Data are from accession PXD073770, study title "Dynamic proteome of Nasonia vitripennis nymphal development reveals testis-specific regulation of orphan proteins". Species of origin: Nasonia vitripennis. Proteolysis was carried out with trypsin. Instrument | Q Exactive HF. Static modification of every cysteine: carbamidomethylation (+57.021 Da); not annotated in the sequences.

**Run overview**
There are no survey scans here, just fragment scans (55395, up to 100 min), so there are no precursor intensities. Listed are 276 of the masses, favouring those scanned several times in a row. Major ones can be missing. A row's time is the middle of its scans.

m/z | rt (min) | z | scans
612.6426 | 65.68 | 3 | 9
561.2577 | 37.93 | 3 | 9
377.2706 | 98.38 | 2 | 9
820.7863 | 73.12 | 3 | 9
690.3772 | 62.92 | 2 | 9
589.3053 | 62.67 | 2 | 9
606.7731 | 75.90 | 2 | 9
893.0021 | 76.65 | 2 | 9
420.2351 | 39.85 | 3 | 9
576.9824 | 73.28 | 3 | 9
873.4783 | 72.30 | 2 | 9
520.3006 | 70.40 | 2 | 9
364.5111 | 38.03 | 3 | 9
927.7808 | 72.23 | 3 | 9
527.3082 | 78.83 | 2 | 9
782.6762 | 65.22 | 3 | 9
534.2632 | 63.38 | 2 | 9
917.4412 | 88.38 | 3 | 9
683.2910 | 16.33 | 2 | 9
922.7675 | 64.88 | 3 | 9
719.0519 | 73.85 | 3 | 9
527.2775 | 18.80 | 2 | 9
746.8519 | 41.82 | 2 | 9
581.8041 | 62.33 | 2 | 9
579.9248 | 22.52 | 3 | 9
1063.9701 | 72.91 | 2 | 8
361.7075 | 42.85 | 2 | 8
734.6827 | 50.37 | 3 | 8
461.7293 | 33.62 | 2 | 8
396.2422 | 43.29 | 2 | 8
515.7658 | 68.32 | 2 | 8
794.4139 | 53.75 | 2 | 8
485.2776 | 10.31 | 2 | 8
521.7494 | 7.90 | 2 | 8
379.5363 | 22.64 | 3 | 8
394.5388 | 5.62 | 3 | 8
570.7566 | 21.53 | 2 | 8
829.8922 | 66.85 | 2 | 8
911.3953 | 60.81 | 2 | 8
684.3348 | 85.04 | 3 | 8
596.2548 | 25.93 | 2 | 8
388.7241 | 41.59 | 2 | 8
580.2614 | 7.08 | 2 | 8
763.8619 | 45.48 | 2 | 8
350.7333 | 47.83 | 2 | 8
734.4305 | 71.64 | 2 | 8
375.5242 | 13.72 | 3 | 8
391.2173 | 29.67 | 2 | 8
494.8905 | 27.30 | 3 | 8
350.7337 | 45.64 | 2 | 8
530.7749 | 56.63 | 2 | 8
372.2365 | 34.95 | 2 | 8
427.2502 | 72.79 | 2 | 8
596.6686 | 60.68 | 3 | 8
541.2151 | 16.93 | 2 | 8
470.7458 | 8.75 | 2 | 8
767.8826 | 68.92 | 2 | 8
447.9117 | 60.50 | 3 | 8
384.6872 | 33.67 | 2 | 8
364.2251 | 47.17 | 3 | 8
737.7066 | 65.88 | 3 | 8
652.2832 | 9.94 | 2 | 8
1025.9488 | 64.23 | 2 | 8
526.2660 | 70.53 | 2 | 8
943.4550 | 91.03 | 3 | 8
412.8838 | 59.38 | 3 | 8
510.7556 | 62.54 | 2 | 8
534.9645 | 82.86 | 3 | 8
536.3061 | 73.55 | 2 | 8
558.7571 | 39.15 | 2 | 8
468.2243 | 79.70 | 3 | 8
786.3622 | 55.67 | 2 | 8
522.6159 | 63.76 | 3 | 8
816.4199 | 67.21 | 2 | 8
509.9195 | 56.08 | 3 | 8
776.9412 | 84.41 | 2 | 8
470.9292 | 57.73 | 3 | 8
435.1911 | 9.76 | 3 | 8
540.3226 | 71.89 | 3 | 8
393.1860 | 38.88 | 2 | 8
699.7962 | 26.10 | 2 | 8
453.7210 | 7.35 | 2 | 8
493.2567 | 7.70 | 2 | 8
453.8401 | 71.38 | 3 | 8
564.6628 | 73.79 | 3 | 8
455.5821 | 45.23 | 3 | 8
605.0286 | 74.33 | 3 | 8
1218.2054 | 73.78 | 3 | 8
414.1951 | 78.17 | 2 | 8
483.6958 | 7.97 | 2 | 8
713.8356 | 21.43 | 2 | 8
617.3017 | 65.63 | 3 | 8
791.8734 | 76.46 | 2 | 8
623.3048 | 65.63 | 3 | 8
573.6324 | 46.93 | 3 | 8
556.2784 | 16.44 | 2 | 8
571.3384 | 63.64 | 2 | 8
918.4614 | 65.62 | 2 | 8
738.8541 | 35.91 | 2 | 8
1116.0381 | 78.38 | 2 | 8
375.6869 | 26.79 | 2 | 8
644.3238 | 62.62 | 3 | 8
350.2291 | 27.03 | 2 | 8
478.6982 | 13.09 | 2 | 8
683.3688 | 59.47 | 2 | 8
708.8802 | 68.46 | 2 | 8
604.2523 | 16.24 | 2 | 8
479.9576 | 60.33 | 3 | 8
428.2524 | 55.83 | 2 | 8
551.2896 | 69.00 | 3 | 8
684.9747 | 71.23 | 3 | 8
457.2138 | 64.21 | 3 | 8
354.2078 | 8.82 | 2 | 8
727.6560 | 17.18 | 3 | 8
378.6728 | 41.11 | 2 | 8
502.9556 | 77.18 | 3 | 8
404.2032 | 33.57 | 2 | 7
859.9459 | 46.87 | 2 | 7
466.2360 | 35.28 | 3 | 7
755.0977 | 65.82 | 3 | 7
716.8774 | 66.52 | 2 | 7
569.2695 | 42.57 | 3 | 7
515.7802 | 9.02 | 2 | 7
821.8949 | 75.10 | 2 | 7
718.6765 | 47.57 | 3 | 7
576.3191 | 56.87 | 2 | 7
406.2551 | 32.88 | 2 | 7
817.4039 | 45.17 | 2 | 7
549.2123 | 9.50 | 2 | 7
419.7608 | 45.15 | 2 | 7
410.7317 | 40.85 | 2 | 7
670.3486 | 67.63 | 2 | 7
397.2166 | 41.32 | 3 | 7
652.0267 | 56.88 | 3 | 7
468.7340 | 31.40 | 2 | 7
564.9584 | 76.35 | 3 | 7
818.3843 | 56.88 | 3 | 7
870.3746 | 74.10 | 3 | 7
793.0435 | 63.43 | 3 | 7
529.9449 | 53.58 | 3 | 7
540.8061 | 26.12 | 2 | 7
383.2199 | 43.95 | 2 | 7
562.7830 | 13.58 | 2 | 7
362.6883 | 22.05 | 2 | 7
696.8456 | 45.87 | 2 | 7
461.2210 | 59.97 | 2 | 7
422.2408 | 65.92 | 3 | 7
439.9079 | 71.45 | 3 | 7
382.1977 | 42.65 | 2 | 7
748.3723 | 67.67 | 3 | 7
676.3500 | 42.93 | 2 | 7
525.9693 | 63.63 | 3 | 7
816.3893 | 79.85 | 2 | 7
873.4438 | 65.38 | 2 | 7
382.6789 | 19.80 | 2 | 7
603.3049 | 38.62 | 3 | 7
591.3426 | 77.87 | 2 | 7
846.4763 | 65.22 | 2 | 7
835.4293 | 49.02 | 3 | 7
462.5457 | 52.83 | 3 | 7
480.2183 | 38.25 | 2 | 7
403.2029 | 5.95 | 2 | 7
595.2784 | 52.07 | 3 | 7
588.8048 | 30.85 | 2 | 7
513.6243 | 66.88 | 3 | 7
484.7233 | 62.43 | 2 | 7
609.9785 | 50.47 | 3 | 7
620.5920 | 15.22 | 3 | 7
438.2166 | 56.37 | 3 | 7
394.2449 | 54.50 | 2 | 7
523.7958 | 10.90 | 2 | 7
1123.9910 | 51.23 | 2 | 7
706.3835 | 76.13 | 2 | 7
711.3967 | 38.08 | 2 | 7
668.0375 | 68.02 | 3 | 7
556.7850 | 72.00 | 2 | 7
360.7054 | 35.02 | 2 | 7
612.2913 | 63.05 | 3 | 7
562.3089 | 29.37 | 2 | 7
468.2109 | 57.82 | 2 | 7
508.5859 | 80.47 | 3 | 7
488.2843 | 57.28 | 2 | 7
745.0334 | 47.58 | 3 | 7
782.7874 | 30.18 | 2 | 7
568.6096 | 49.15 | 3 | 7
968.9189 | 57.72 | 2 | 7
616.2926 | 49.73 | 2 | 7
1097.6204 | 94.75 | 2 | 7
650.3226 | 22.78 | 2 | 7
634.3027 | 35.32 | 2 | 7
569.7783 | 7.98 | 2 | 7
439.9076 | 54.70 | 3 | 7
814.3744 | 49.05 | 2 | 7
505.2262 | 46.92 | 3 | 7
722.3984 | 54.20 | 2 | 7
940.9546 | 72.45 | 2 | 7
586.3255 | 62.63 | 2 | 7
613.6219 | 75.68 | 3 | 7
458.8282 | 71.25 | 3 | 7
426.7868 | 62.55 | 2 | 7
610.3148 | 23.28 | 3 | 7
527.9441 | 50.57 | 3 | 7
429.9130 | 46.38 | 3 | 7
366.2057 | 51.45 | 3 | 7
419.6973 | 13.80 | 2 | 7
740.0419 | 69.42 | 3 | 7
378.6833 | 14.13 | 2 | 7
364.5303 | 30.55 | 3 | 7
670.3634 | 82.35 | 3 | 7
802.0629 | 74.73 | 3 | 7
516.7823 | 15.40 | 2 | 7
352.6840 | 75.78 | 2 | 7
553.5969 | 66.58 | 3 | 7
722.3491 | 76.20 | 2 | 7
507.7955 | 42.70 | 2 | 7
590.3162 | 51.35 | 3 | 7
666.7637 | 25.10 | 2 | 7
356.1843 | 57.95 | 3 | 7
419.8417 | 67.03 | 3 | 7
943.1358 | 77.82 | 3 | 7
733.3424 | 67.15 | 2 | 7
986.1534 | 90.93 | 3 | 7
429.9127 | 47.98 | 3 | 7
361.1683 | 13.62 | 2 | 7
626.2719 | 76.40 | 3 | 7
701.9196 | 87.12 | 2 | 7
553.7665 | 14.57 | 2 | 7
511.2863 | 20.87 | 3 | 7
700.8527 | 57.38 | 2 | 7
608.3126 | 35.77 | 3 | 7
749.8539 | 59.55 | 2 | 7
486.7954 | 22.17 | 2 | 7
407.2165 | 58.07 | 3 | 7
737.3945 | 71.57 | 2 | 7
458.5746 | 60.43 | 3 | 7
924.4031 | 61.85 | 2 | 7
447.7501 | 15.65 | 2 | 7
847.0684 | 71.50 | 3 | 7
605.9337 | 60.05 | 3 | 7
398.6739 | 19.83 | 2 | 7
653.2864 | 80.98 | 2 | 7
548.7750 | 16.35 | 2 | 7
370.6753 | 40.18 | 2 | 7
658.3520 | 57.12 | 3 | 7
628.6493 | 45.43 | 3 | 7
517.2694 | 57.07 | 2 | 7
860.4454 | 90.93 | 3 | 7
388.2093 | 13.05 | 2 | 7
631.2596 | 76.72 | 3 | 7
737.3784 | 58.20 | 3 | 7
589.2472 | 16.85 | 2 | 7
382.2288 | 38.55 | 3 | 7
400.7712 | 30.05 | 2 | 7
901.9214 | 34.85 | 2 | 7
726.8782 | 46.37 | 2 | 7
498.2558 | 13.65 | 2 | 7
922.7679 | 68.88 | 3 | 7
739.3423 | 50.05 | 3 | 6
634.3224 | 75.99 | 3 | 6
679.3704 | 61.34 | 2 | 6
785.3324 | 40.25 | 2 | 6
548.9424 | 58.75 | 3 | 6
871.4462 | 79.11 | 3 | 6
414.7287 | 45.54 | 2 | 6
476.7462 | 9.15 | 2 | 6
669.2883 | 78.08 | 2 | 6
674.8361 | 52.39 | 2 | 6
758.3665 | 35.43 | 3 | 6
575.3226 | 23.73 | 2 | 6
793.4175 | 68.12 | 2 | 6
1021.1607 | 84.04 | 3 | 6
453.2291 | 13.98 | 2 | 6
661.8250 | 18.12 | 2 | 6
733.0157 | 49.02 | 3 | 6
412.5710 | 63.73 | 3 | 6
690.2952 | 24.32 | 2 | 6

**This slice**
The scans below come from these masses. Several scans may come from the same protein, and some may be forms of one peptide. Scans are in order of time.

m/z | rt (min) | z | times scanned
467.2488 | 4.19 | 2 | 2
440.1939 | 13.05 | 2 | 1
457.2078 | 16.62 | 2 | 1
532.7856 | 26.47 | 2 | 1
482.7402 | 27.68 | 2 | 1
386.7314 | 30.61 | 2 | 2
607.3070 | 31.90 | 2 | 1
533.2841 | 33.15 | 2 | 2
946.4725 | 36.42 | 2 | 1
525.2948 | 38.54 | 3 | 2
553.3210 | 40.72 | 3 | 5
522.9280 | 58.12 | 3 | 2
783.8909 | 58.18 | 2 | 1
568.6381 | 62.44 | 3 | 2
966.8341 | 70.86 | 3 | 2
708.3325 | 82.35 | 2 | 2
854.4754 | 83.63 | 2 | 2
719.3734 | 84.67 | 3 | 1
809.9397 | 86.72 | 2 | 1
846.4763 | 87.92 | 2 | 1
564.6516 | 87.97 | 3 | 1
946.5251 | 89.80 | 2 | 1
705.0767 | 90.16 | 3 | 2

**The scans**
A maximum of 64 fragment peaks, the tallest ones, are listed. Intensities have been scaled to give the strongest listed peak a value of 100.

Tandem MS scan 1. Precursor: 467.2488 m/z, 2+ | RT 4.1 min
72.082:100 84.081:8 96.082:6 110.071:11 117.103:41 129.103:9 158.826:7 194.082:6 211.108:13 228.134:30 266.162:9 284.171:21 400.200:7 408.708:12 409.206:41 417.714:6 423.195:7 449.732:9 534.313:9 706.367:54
Best match: VQGDLHHK (98%)
From: Glucose-6-phosphate isomerase (100115189, A0A7M6UW58)
Fragment ions:
284.171	y2
534.313	y4
706.367	y6
417.714	y7++
228.134	b2
129.103	y1-H2O
266.162	y2-H2O
408.708	y7-H2O++
211.108	b2-NH3
72.082	imm. V
84.081	imm. K-NH3
110.071	imm. H

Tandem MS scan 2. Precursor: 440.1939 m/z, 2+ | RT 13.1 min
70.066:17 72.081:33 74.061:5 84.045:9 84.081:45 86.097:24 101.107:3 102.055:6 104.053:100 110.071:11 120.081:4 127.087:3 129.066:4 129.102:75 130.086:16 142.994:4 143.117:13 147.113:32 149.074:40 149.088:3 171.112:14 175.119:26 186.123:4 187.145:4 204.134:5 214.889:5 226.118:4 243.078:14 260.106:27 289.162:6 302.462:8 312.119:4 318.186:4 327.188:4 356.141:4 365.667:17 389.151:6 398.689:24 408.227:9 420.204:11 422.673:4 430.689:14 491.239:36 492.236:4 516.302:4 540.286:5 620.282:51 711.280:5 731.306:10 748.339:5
Best match: MQEAMNR (99%)
From: Icarapin-like protein (A0A7M7Q3B6)
Fragment ions:
175.119	y1
289.162	y2
420.204	y3
491.239	y4
620.282	y5
748.339	y6
260.106	b2
389.151	b3
731.306	y6-NH3
365.667	y6-H2O++
243.078	b2-NH3
84.045	imm. E-H2O
102.055	imm. E
104.053	imm. M

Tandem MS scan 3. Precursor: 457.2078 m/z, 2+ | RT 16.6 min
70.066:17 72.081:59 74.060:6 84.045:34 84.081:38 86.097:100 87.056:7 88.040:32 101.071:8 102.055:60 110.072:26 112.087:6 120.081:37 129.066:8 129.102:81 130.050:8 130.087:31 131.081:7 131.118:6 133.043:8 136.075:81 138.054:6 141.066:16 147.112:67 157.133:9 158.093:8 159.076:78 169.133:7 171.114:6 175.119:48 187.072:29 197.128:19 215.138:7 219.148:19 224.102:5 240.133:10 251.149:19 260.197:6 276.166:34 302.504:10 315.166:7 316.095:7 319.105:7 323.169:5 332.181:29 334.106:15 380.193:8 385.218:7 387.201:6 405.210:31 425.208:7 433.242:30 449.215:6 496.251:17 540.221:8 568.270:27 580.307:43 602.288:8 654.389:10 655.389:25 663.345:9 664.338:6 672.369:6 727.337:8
Best match: DAM[+15.9949]FTGQK (95%)
From: Glucose-6-phosphate isomerase (100115189, A0A7M6UW58)
Fragment ions:
147.112	y1
433.242	y4
580.307	y5
727.337	y6
187.072	b2
334.106	b3
129.102	y1-H2O
130.087	y1-NH3
315.166	y3-NH3
663.345	y6-CH4SO
316.095	b3-H2O
88.040	a1
159.076	a2
425.208	precursor-CH4SO++
74.060	imm. T
84.045	imm. Q-NH3
84.081	imm. K-NH3
101.071	imm. Q
120.081	imm. F
Looks chimeric with: IHECEEYETR, charge 3, m/z 455.86; its peaks: y1 175.119, b2 251.149, y2 276.166, b3 380.193, y3 405.210, b4 540.221, y4 568.270

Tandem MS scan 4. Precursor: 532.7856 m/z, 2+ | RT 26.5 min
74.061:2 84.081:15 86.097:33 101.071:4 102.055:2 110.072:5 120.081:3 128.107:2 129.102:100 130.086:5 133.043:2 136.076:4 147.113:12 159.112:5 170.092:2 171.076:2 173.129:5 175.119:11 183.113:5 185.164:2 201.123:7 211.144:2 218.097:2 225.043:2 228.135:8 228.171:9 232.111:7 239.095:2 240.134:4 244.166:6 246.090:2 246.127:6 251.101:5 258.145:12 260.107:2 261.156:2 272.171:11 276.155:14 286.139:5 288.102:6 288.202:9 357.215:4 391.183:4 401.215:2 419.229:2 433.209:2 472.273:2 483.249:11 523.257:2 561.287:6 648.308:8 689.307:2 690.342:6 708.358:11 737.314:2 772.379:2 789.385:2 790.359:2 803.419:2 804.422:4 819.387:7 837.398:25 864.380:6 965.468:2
Best match: VKEFGIDEK (99%)
From: Glucose-6-phosphate isomerase (100115189, A0A7M6UW58)
Fragment ions:
147.113	y1
276.155	y2
391.183	y3
561.287	y5
708.358	y6
837.398	y7
483.249	y8++
228.171	b2
357.215	b3
129.102	y1-H2O
130.086	y1-NH3
258.145	y2-H2O
690.342	y6-H2O
819.387	y7-H2O
211.144	b2-NH3
772.379	b7-NH3
286.139	internal GID
433.209	internal FGID
84.081	imm. K-NH3
86.097	imm. L/I
102.055	imm. E
120.081	imm. F

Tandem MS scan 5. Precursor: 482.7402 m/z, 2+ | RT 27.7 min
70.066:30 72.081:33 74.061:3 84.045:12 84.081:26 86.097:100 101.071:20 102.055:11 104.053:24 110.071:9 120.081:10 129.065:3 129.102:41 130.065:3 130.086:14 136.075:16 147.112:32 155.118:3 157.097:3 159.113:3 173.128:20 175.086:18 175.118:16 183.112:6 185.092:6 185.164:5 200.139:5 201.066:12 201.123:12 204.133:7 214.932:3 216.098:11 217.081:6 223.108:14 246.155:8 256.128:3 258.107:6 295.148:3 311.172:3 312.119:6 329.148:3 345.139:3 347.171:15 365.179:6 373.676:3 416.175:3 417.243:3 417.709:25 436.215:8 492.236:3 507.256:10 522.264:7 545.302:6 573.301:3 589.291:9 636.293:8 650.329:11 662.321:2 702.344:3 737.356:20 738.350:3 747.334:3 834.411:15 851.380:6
Best match: LSQEAAW[+31.9898]K (90%)
From: Glucose-6-phosphate isomerase (100115189, A0A7M6UW58)
Fragment ions:
147.112	y1
365.179	y2
436.215	y3
507.256	y4
636.293	y5
851.380	y7
201.123	b2
129.102	y1-H2O
130.086	y1-NH3
347.171	y2-H2O
747.334	y6-NH3
373.676	y6-H2O++
183.112	b2-H2O
311.172	b3-H2O
173.128	a2
345.139	internal SQE
416.175	internal SQEA
84.045	imm. E-H2O
84.081	imm. K-NH3
86.097	imm. L/I
101.071	imm. Q
102.055	imm. E

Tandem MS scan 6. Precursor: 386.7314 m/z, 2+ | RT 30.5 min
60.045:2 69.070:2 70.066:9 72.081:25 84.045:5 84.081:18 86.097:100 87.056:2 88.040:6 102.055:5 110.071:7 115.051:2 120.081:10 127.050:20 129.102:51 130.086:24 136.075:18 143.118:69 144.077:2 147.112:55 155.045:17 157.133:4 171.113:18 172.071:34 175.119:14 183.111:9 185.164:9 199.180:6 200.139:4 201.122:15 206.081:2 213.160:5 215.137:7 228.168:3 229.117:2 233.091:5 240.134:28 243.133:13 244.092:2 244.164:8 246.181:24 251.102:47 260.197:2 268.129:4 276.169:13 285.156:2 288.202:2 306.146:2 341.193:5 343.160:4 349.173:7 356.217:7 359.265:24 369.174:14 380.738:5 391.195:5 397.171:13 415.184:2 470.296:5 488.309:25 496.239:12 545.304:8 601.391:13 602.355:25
Best match: GNLEIVK (85%)
From: 26S proteasome non-ATPase regulatory subunit 10 (100123841, A0A7M7GCR7)
Fragment ions:
147.112	y1
246.181	y2
359.265	y3
488.309	y4
601.391	y5
172.071	b2
285.156	b3
129.102	y1-H2O
130.086	y1-NH3
228.168	y2-H2O
470.296	y4-H2O
155.045	b2-NH3
268.129	b3-NH3
397.171	b4-NH3
144.077	a2
185.164	internal IV-CO
213.160	internal IV
215.137	internal LE-CO
243.133	internal LE
356.217	internal LEI
72.081	imm. V
84.045	imm. E-H2O
84.081	imm. K-NH3
86.097	imm. L/I
87.056	imm. N
102.055	imm. E

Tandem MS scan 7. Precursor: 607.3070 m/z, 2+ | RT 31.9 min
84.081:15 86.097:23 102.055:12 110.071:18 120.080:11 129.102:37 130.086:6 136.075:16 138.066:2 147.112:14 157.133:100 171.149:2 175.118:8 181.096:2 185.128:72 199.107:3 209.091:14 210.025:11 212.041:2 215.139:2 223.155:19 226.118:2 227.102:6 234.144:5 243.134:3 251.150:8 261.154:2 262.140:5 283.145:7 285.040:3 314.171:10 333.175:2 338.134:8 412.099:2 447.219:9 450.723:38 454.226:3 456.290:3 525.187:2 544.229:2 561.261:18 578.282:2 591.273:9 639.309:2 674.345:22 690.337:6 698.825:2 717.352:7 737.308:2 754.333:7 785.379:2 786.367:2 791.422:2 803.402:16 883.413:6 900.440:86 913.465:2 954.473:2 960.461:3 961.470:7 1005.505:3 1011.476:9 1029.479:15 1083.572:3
Best match: AIEPELNNADK (99%)
From: Glucose-6-phosphate isomerase (100115189, A0A7M6UW58)
Fragment ions:
147.112	y1
262.140	y2
333.175	y3
447.219	y4
561.261	y5
674.345	y6
900.440	y8
450.723	y8++
1029.479	y9
185.128	b2
314.171	b3
129.102	y1-H2O
130.086	y1-NH3
544.229	y5-NH3
785.379	y7-H2O
786.367	y7-NH3
883.413	y8-NH3
1011.476	y9-H2O
157.133	a2
199.107	internal EP-CO
209.091	internal EP-H2O
215.139	internal IE-CO
227.102	internal EP
243.134	internal IE
454.226	internal PELN
639.309	internal PELNNA
84.081	imm. K-NH3
86.097	imm. L/I
102.055	imm. E

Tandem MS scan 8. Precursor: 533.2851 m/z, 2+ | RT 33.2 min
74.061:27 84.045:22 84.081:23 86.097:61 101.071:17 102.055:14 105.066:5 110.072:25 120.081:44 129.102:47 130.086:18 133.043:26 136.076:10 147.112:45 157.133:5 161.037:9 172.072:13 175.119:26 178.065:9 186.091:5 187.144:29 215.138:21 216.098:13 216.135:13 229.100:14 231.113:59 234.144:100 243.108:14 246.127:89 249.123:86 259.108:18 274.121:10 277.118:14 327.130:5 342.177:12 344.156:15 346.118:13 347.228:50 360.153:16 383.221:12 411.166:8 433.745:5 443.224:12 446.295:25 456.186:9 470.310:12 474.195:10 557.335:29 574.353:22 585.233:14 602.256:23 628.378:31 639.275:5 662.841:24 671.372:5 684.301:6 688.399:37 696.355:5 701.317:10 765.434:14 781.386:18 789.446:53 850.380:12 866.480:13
Best match: EFTNQVISK (99%)
From: Glucose-6-phosphate isomerase (100115189, A0A7M6UW58)
Fragment ions:
147.112	y1
234.144	y2
347.228	y3
446.295	y4
574.353	y5
688.399	y6
789.446	y7
277.118	b2
129.102	y1-H2O
130.086	y1-NH3
216.135	y2-H2O
215.138	y4-NH3++
671.372	y6-NH3
259.108	b2-H2O
360.153	b3-H2O
474.195	b4-H2O
602.256	b5-H2O
701.317	b6-H2O
102.055	a1
249.123	a2
216.098	internal TN
243.108	internal NQ
342.177	internal NQV
344.156	internal TNQ
443.224	internal TNQV
74.061	imm. T
84.045	imm. E-H2O
84.081	imm. K-NH3
86.097	imm. L/I
101.071	imm. Q
120.081	imm. F
Looks chimeric with: CICQGITHASPVVR, charge 3, m/z 533.27; its peaks: y1 175.119, b2 274.121, y4 470.310, y5 557.335, y6 628.378, y7 765.434, y8 866.480

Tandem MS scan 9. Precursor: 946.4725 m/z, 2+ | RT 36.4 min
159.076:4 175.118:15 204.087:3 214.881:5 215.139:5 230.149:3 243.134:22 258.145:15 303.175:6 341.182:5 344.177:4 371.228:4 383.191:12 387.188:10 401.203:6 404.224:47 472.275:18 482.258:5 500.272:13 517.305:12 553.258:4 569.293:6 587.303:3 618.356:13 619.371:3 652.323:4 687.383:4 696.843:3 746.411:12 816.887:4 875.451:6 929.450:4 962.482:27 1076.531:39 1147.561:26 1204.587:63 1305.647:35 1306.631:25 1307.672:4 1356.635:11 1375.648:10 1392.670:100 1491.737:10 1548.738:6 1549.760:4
Best match: LETGVSTGANSEQTITQR (99%)
From: Tubulin-specific chaperone D (A0A7M7Q0G9)
Fragment ions:
175.118	y1
303.175	y2
404.224	y3
517.305	y4
618.356	y5
746.411	y6
875.451	y7
962.482	y8
1076.531	y9
1147.561	y10
1204.587	y11
1305.647	y12
1392.670	y13
696.843	y13++
1491.737	y14
1548.738	y15
243.134	b2
344.177	b3
401.203	b4
500.272	b5
587.303	b6
1375.648	b14
816.887	y16-NH3++
383.191	b4-H2O
482.258	b5-H2O
569.293	b6-H2O
215.139	a2
472.275	a5
159.076	internal TG
258.145	internal TGV
387.188	internal ETGV

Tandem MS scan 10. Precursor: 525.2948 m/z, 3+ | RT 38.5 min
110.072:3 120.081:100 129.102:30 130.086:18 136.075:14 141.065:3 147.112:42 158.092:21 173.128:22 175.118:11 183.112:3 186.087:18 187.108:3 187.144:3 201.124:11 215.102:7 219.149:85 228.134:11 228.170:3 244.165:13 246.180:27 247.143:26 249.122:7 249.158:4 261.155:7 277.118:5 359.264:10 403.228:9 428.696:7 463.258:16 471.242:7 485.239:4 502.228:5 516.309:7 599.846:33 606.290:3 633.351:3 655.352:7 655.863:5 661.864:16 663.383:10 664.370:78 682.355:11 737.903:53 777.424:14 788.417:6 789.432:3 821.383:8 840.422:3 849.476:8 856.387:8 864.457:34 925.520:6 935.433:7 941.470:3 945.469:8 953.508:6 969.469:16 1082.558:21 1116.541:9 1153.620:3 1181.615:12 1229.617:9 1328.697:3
Best match: VFEGNRPTNSILVK (90%)
From: Glucose-6-phosphate isomerase (100115189, A0A7M6UW58)
Fragment ions:
147.112	y1
246.180	y2
359.264	y3
599.846	y11++
664.370	y12++
737.903	y13++
247.143	b2
1328.697	b12
129.102	y1-H2O
130.086	y1-NH3
228.170	y2-H2O
219.149	a2
173.128	internal SI-CO
183.112	internal SI-H2O
201.124	internal SI
249.122	internal FE-CO
277.118	internal FE
120.081	imm. F
Looks chimeric with: NASNFIVER, charge 2, m/z 525.27; its peaks: y1 175.118, b2 186.087, y3 403.228, y4 516.309, y5 663.383, y6 777.424, y7 864.457

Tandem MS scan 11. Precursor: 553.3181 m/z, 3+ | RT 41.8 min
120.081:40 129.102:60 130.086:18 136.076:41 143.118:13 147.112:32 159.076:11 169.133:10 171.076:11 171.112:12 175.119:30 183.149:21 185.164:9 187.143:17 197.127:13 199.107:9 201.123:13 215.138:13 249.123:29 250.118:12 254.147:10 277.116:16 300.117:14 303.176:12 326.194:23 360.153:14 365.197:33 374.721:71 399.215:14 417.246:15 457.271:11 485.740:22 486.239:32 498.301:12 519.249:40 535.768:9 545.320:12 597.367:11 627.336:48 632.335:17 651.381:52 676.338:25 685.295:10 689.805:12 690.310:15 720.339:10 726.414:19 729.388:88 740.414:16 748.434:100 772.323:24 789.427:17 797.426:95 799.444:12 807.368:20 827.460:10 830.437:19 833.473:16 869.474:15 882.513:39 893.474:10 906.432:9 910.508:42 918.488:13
Best match: QRPSTGIGLPPPPGGVK (90%)
From: NECAP PHear domain-containing protein (A0A7M7QHG1)
Fragment ions:
147.112	y1
457.271	y5
651.381	y7
326.194	y7++
748.434	y8
374.721	y8++
797.426	b8
399.215	b8++
910.508	b9
129.102	y1-H2O
130.086	y1-NH3
365.197	b3-NH3
893.474	b9-NH3
882.513	a9
Looks chimeric with: LREVVETPLLHPEK, charge 3, m/z 553.99; its peaks: b4 498.301, b5 597.367, b6 726.414, b7 827.460

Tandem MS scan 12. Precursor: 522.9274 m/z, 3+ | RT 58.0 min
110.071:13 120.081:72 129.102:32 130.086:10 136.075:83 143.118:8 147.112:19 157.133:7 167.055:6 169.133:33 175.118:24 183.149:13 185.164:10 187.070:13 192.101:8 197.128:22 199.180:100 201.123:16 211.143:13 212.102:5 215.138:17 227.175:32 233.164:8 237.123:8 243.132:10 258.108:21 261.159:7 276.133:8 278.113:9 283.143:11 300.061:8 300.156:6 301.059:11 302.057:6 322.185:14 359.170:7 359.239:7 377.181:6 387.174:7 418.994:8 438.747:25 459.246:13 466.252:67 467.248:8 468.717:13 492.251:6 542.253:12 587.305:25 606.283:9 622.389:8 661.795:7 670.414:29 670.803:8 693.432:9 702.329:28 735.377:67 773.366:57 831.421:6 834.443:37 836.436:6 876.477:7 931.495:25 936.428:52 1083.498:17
Best match: LLEGAFYADQHFR (99%)
From: Glucose-6-phosphate isomerase (100115189, A0A7M6UW58)
Fragment ions:
175.118	y1
322.185	y2
459.246	y3
587.305	y4
702.329	y5
773.366	y6
936.428	y7
468.717	y7++
1083.498	y8
542.253	y8++
606.283	y10++
670.803	y11++
227.175	b2
661.795	y11-H2O++
199.180	a2
187.070	internal EG
215.138	internal LE-CO
243.132	internal LE
258.108	internal EGA
276.133	internal GAF
300.156	internal LEG
110.071	imm. H
120.081	imm. F
136.075	imm. Y

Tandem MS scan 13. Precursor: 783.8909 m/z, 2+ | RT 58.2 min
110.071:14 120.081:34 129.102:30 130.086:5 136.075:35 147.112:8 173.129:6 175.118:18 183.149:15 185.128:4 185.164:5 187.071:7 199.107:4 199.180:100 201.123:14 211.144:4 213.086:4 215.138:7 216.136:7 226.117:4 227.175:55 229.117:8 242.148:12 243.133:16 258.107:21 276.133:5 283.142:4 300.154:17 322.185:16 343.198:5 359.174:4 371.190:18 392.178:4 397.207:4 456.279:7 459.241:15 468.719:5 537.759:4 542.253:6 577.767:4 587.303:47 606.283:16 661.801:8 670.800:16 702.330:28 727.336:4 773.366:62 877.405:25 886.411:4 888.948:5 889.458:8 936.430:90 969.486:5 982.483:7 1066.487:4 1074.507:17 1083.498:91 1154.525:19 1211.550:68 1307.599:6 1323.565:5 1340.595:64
The same neutral mass as scan 12, in a different charge state and at about the same time. Shared peaks include scan 12's y5, y6, y7, y7++, y8, y8++, y10++ and y11++.
Best match: LLEGAFYADQHFR (99%)
From: Glucose-6-phosphate isomerase (100115189, A0A7M6UW58)
Fragment ions:
175.118	y1
322.185	y2
459.241	y3
587.303	y4
702.330	y5
773.366	y6
936.430	y7
468.719	y7++
1083.498	y8
542.253	y8++
1154.525	y9
577.767	y9++
1211.550	y10
606.283	y10++
1340.595	y11
670.800	y11++
727.336	y12++
227.175	b2
1323.565	y11-NH3
661.801	y11-H2O++
199.180	a2
187.071	internal EG
215.138	internal LE-CO
243.133	internal LE
258.107	internal EGA
276.133	internal GAF
300.154	internal LEG
371.190	internal LEGA
110.071	imm. H
120.081	imm. F
136.075	imm. Y

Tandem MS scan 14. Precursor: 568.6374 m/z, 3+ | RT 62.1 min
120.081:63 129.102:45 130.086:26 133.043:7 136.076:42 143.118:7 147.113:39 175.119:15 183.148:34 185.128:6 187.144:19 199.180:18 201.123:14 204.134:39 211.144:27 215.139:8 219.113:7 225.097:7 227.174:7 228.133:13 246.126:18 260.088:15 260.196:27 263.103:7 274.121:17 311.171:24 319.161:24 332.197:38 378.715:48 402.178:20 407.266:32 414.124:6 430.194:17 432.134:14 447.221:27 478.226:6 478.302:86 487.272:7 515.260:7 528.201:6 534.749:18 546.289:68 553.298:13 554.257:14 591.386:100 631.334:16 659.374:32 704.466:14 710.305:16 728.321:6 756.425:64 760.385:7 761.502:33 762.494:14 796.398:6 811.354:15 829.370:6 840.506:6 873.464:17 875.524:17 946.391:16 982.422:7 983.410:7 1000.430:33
Best match: ITSHDSSTNGLIAFIK (99%)
From: Glucose-6-phosphate isomerase (100115189, A0A7M6UW58)
Fragment ions:
147.113	y1
260.196	y2
407.266	y3
204.134	y3++
478.302	y4
591.386	y5
704.466	y6
761.502	y7
875.524	y8
215.139	b2
554.257	b5
728.321	b7
829.370	b8
1000.430	b10
129.102	y1-H2O
130.086	y1-NH3
710.305	b7-H2O
811.354	b8-H2O
982.422	b10-H2O
983.410	b10-NH3
187.144	a2
185.128	internal IA
199.180	internal LI-CO
219.113	internal AF
225.097	internal SH
227.174	internal LI
332.197	internal IAF
120.081	imm. F
Looks chimeric with: AGLCIGDSGDPLVQDGK, charge 3, m/z 567.94; its peaks: y3 319.161, b4 402.178, y4 447.221, y5 546.289, y6 659.374, y7 756.425, b10 946.391

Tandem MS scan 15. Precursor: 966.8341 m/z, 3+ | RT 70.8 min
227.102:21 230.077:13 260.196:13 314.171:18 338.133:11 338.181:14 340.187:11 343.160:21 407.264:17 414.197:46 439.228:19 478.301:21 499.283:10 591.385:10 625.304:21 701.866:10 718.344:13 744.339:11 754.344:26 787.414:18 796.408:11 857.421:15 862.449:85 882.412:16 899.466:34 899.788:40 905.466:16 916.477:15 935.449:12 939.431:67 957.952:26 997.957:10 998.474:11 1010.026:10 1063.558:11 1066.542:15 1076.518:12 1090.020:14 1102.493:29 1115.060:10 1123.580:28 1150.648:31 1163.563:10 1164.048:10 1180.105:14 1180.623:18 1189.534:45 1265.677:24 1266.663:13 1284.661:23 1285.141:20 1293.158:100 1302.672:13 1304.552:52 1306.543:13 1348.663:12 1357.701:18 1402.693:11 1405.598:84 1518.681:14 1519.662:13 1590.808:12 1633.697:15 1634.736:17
Against scan 14, the neutral mass is about 1194.59 Da heavier. Recurring here: that scan's y2, y3, y4 and y5.
Best match: AIEPELNNADKITSHDSSTNGLIAFIK (99%)
From: Glucose-6-phosphate isomerase (100115189, A0A7M6UW58)
Fragment ions:
260.196	y2
407.264	y3
478.301	y4
591.385	y5
1150.648	y11
1265.677	y12
701.866	y13++
1590.808	y15
1066.542	y20++
1123.580	y21++
1180.105	y22++
1293.158	y24++
862.449	y24+++
1357.701	y25++
314.171	b3
1115.060	y21-NH3++
1284.661	y24-NH3++
1348.663	y25-H2O++
935.449	b9-NH3
340.187	internal IEP
439.228	internal ITSH

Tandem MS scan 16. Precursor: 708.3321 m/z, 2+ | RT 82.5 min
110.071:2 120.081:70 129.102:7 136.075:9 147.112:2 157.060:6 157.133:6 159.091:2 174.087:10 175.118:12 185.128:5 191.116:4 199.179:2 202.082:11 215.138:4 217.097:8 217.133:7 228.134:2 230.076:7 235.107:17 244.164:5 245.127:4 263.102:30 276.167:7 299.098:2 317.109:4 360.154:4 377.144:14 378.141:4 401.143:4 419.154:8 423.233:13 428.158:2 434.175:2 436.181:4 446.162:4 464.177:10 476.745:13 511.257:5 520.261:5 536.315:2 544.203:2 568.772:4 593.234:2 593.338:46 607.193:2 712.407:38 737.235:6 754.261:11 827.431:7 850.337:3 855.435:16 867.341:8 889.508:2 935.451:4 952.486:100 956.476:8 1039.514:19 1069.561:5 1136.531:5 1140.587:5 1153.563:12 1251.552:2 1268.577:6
Best match: FDNSPFDGLFTR (99%)
From: Icarapin-like protein (A0A7M7Q3B6)
Fragment ions:
175.118	y1
276.167	y2
423.233	y3
536.315	y4
593.338	y5
855.435	y7
952.486	y8
476.745	y8++
1039.514	y9
520.261	y9++
1153.563	y10
1268.577	y11
263.102	b2
377.144	b3
464.177	b4
935.451	y8-NH3
511.257	y9-H2O++
1136.531	y10-NH3
568.772	y10-NH3++
1251.552	y11-NH3
446.162	b4-H2O
544.203	b5-NH3
235.107	a2
436.181	a4
174.087	internal NS-CO
202.082	internal NS
217.133	internal PF-CO
230.076	internal DN
245.127	internal PF
299.098	internal DNS-H2O
317.109	internal DNS
360.154	internal PFD
120.081	imm. F

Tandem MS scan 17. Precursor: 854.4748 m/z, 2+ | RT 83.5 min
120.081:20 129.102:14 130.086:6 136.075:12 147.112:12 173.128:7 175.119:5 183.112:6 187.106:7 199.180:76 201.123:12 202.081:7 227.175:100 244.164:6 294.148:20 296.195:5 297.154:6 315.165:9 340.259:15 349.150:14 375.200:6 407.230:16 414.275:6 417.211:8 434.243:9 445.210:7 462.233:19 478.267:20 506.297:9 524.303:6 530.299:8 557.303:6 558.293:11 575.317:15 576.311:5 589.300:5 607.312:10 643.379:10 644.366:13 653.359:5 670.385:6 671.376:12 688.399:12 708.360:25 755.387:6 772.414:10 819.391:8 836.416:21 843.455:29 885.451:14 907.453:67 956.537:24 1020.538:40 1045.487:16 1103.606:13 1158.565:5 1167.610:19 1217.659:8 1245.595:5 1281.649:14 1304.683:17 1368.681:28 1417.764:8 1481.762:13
Best match: ILLSNFLAQTEALM[+15.9949]K (99%)
From: Glucose-6-phosphate isomerase (100115189, A0A7M6UW58)
Fragment ions:
147.112	y1
294.148	y2
407.230	y3
478.267	y4
607.312	y5
708.360	y6
836.416	y7
907.453	y8
1020.538	y9
1167.610	y10
1281.649	y11
1368.681	y12
1481.762	y13
227.175	b2
340.259	b3
688.399	b6
129.102	y1-H2O
130.086	y1-NH3
589.300	y5-H2O
772.414	y7-CH4SO
819.391	y7-NH3
843.455	y8-CH4SO
956.537	y9-CH4SO
1103.606	y10-CH4SO
1304.683	y12-CH4SO
1417.764	y13-CH4SO
524.303	b5-NH3
670.385	b6-H2O
671.376	b6-NH3
199.180	a2
173.128	internal LS-CO
183.112	internal LS-H2O
201.123	internal LS
202.081	internal SN
297.154	internal LSN-H2O
315.165	internal LSN
349.150	internal SNF
375.200	internal NFL
462.233	internal LSNF
120.081	imm. F
Looks chimeric with: DVFTSICPQAWVER, charge 2, m/z 854.41; its peaks: y1 175.119, y7 885.451, y8 1045.487, y9 1158.565, y10 1245.595

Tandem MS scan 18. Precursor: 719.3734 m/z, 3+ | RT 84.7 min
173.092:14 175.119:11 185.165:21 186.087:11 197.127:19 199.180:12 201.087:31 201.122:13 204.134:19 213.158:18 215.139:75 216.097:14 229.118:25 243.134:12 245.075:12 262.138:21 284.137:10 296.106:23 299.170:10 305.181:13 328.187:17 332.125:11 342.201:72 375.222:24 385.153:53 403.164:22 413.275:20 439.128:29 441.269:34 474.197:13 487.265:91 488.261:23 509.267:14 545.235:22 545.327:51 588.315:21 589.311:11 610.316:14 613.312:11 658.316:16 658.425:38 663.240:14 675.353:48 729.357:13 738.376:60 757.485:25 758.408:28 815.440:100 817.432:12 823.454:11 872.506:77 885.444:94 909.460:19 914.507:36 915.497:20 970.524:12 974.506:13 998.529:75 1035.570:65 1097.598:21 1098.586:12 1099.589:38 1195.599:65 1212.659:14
Best match: AEMAAALASQLGQVGGLTPWGK (90%)
From: Icarapin-like protein (A0A7M7Q3B6)
Fragment ions:
204.134	y2
487.265	y4
588.315	y5
758.408	y7
815.440	y8
914.507	y9
1099.589	y11
1212.659	y12
201.087	b2
332.125	b3
403.164	b4
474.197	b5
545.235	b6
658.316	b7
729.357	b8
342.201	y6-H2O++
385.153	b4-H2O
173.092	a2
299.170	internal QLG
Looks chimeric with: EICYDVLGLLDK, charge 2, m/z 719.37; its peaks: b2 243.134, y2 262.138, y3 375.222, y5 545.327, y7 757.485, y8 872.506, y9 1035.570, y10 1195.599

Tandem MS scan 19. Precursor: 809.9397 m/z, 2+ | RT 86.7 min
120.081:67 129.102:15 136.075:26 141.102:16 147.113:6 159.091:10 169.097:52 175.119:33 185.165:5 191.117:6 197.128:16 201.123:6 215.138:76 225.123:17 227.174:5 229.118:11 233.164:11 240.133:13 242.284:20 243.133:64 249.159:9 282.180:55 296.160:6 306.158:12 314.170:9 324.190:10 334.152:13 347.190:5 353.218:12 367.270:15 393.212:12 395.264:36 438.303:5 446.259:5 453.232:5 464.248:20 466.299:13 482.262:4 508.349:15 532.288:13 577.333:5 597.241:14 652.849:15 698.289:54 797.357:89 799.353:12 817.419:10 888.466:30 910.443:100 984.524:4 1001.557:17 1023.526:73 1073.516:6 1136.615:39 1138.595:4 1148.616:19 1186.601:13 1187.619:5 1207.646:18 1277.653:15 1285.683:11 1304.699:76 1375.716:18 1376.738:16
Best match: EIAPALLIVTCFDR via the M+1 peak (99%)
From: Tubulin-specific chaperone D (A0A7M7Q0G9)
Fragment ions:
175.119	y1
597.241	y4
698.289	y5
797.357	y6
910.443	y7
1023.526	y8
1136.615	y9
1207.646	y10
1304.699	y11
652.849	y11++
243.133	b2
314.170	b3
482.262	b5
225.123	b2-H2O
296.160	b3-H2O
393.212	b4-H2O
464.248	b5-H2O
577.333	b6-H2O
215.138	a2
141.102	internal AP-CO
169.097	internal AP
201.123	internal VT
227.174	internal LL
240.133	internal APA
282.180	internal IAP
353.218	internal IAPA
395.264	internal PALL
508.349	internal PALLI
120.081	imm. F

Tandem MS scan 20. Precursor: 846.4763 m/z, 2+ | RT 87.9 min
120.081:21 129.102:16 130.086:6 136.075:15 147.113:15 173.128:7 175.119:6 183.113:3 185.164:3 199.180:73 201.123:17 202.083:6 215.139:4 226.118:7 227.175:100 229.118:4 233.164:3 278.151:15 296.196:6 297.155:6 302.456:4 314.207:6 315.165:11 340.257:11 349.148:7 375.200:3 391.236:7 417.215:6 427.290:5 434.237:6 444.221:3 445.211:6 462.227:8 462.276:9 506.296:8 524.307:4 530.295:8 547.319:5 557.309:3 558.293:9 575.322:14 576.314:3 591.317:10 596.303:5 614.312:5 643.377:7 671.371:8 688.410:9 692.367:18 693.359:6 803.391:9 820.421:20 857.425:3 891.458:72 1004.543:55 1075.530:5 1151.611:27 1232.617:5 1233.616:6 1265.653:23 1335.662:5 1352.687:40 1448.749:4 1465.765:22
Relative to scan 17, this peptide measures about 16.00 Da lighter. The peaks in common include scan 17's b2, b3 and y1. Shifted by that mass: that scan's y2 to 278.151, y3 to 391.236, y4 to 462.276, y5 to 591.317, y6 to 692.367.
Best match: ILLSNFLAQTEALMK (99%)
From: Glucose-6-phosphate isomerase (100115189, A0A7M6UW58)
Fragment ions:
147.113	y1
278.151	y2
391.236	y3
462.276	y4
591.317	y5
692.367	y6
820.421	y7
891.458	y8
1004.543	y9
1151.611	y10
576.314	y10++
1265.653	y11
1352.687	y12
1465.765	y13
227.175	b2
340.257	b3
427.290	b4
129.102	y1-H2O
130.086	y1-NH3
803.391	y7-NH3
1335.662	y12-NH3
1448.749	y13-NH3
524.307	b5-NH3
671.371	b6-NH3
199.180	a2
173.128	internal LS-CO
183.113	internal LS-H2O
201.123	internal LS
202.083	internal SN
296.196	internal LLS-H2O
297.155	internal LSN-H2O
314.207	internal LLS
315.165	internal LSN
349.148	internal SNF
375.200	internal NFL
445.211	internal EALM
120.081	imm. F

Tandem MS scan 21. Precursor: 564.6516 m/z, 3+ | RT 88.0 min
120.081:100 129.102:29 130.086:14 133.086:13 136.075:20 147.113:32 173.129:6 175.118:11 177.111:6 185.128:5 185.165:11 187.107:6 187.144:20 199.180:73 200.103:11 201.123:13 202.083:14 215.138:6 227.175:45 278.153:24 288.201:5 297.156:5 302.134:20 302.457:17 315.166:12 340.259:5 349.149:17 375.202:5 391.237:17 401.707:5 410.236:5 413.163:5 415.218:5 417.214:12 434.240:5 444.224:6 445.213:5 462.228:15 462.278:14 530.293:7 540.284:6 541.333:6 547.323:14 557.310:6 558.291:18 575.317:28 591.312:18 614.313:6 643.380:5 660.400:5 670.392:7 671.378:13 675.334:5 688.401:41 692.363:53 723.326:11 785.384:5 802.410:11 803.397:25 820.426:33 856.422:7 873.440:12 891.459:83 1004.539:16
The same neutral mass as scan 20, in a different charge state and at about the same time. The peaks in common include that scan's y2, y3, y4, y5, y6, y7, y8 and y9.
Best match: ILLSNFLAQTEALMK (99%)
From: Glucose-6-phosphate isomerase (100115189, A0A7M6UW58)
Fragment ions:
147.113	y1
278.153	y2
391.237	y3
462.278	y4
591.312	y5
692.363	y6
820.426	y7
891.459	y8
1004.539	y9
227.175	b2
340.259	b3
541.333	b5
688.401	b6
129.102	y1-H2O
130.086	y1-NH3
675.334	y6-NH3
802.410	y7-H2O
803.397	y7-NH3
401.707	y7-H2O++
873.440	y8-H2O
670.392	b6-H2O
671.378	b6-NH3
199.180	a2
173.129	internal LS-CO
185.128	internal LA
200.103	internal AQ
201.123	internal LS
202.083	internal SN
297.156	internal LSN-H2O
302.134	internal TEA
315.166	internal LSN
349.149	internal SNF
375.202	internal NFL
415.218	internal TEAL
445.213	internal EALM
120.081	imm. F

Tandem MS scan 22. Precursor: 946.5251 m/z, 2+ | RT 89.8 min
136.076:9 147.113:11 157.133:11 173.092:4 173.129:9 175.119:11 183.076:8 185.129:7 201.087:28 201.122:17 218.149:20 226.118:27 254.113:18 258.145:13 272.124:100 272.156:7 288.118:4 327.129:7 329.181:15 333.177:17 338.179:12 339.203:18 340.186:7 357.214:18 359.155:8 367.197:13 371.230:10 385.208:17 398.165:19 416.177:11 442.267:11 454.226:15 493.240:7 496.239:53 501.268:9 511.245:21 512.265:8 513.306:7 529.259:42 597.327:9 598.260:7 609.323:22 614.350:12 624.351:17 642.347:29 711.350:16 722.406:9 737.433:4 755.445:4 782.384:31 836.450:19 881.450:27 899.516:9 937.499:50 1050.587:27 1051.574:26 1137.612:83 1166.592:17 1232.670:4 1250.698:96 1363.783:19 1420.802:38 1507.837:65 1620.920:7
Best match: EAAISGILSLTNLIYDAK (99%)
From: Tubulin-specific chaperone D (A0A7M7Q0G9)
Fragment ions:
147.113	y1
218.149	y2
333.177	y3
496.239	y4
609.323	y5
722.406	y6
836.450	y7
937.499	y8
1050.587	y9
1137.612	y10
1250.698	y11
1363.783	y12
1420.802	y13
1507.837	y14
1620.920	y15
201.087	b2
272.124	b3
385.208	b4
529.259	b6
642.347	b7
201.122	y2-NH3
183.076	b2-H2O
254.113	b3-H2O
367.197	b4-H2O
454.226	b5-H2O
511.245	b6-H2O
173.092	a2
357.214	a4
501.268	a6
614.350	a7
157.133	internal AI-CO
185.129	internal AI
258.145	internal ISG
329.181	internal LTN
371.230	internal ISGI
442.267	internal LTNL
136.076	imm. Y

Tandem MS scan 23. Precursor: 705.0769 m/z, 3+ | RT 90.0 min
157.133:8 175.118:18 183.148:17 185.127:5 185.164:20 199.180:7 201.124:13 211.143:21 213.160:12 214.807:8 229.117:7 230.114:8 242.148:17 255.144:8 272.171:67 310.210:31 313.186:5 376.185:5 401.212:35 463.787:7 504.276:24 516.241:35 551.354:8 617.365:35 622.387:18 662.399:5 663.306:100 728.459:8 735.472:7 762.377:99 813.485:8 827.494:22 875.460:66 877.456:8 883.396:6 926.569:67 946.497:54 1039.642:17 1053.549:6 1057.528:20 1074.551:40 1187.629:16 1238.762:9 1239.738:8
Best match: LKDFIPLVIQALVFDEPR (99%)
From: Tubulin-specific chaperone D (A0A7M7Q0G9)
Fragment ions:
175.118	y1
272.171	y2
401.212	y3
516.241	y4
663.306	y5
762.377	y6
875.460	y7
946.497	y8
1074.551	y9
1187.629	y10
504.276	b4
617.365	b5
827.494	b7
926.569	b8
463.787	b8++
1039.642	b9
1238.762	b11
255.144	y2-NH3
1057.528	y9-NH3
157.133	internal AL-CO
183.148	internal IP-CO
185.127	internal AL
185.164	internal LV-CO
211.143	internal IP
213.160	internal LV
242.148	internal IQ
310.210	internal PLV
313.186	internal IQA
376.185	internal DFI
551.354	internal PLVIQ
622.387	internal PLVIQA

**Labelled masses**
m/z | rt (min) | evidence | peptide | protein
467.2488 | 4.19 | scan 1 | VQGDLHHK | Glucose-6-phosphate isomerase (A0A7M6UW58)
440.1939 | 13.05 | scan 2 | MQEAMNR | Icarapin-like protein (A0A7M7Q3B6)
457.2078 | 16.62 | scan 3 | DAM[+15.9949]FTGQK | Glucose-6-phosphate isomerase (A0A7M6UW58)
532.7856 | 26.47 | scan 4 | VKEFGIDEK | Glucose-6-phosphate isomerase (A0A7M6UW58)
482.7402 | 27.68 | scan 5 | LSQEAAW[+31.9898]K | Glucose-6-phosphate isomerase (A0A7M6UW58)
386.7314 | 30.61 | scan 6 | GNLEIVK | 26S proteasome non-ATPase regulatory subunit 10 (A0A7M7GCR7)
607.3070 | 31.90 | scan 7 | AIEPELNNADK | Glucose-6-phosphate isomerase (A0A7M6UW58)
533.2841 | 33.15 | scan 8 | EFTNQVISK | Glucose-6-phosphate isomerase (A0A7M6UW58)
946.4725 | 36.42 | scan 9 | LETGVSTGANSEQTITQR | Tubulin-specific chaperone D (A0A7M7Q0G9)
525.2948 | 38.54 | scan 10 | VFEGNRPTNSILVK | Glucose-6-phosphate isomerase (A0A7M6UW58)
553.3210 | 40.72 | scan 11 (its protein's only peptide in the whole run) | QRPSTGIGLPPPPGGVK | NECAP PHear domain-containing protein (A0A7M7QHG1) (rests on one peptide)
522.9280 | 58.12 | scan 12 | LLEGAFYADQHFR | Glucose-6-phosphate isomerase (A0A7M6UW58)
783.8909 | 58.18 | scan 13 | LLEGAFYADQHFR | Glucose-6-phosphate isomerase (A0A7M6UW58)
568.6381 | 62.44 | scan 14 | ITSHDSSTNGLIAFIK | Glucose-6-phosphate isomerase (A0A7M6UW58)
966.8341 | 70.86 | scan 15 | AIEPELNNADKITSHDSSTNGLIAFIK | Glucose-6-phosphate isomerase (A0A7M6UW58)
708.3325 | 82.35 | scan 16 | FDNSPFDGLFTR | Icarapin-like protein (A0A7M7Q3B6)
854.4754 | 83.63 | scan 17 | ILLSNFLAQTEALM[+15.9949]K | Glucose-6-phosphate isomerase (A0A7M6UW58)
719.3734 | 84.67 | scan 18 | AEMAAALASQLGQVGGLTPWGK | Icarapin-like protein (A0A7M7Q3B6)
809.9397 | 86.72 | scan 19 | EIAPALLIVTCFDR via the M+1 peak | Tubulin-specific chaperone D (A0A7M7Q0G9)
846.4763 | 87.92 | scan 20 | ILLSNFLAQTEALMK | Glucose-6-phosphate isomerase (A0A7M6UW58)
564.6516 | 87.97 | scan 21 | ILLSNFLAQTEALMK | Glucose-6-phosphate isomerase (A0A7M6UW58)
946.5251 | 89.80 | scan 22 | EAAISGILSLTNLIYDAK | Tubulin-specific chaperone D (A0A7M7Q0G9)
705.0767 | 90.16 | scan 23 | LKDFIPLVIQALVFDEPR | Tubulin-specific chaperone D (A0A7M7Q0G9)

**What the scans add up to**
- Scans 1, 3, 4, 5, 7, 8, 10, 12, 13, 14, 15, 17, 20 and 21: 11 peptides of Glucose-6-phosphate isomerase (100115189, A0A7M6UW58). These scans cover residues 7-14, 86-93, 135-143, 256-264, 299-311, 419-441, 470-483 and 527-553 of its 557 residues.
- Scans 2, 16 and 18: 3 peptides of Icarapin-like protein (A0A7M7Q3B6). These scans cover residues 72-90 and 93-114 of its 228 residues.
- Scans 9, 19, 22 and 23: 4 peptides of Tubulin-specific chaperone D (A0A7M7Q0G9). These scans cover residues 160-177, 420-437, 472-485 and 838-855 of its 1155 residues.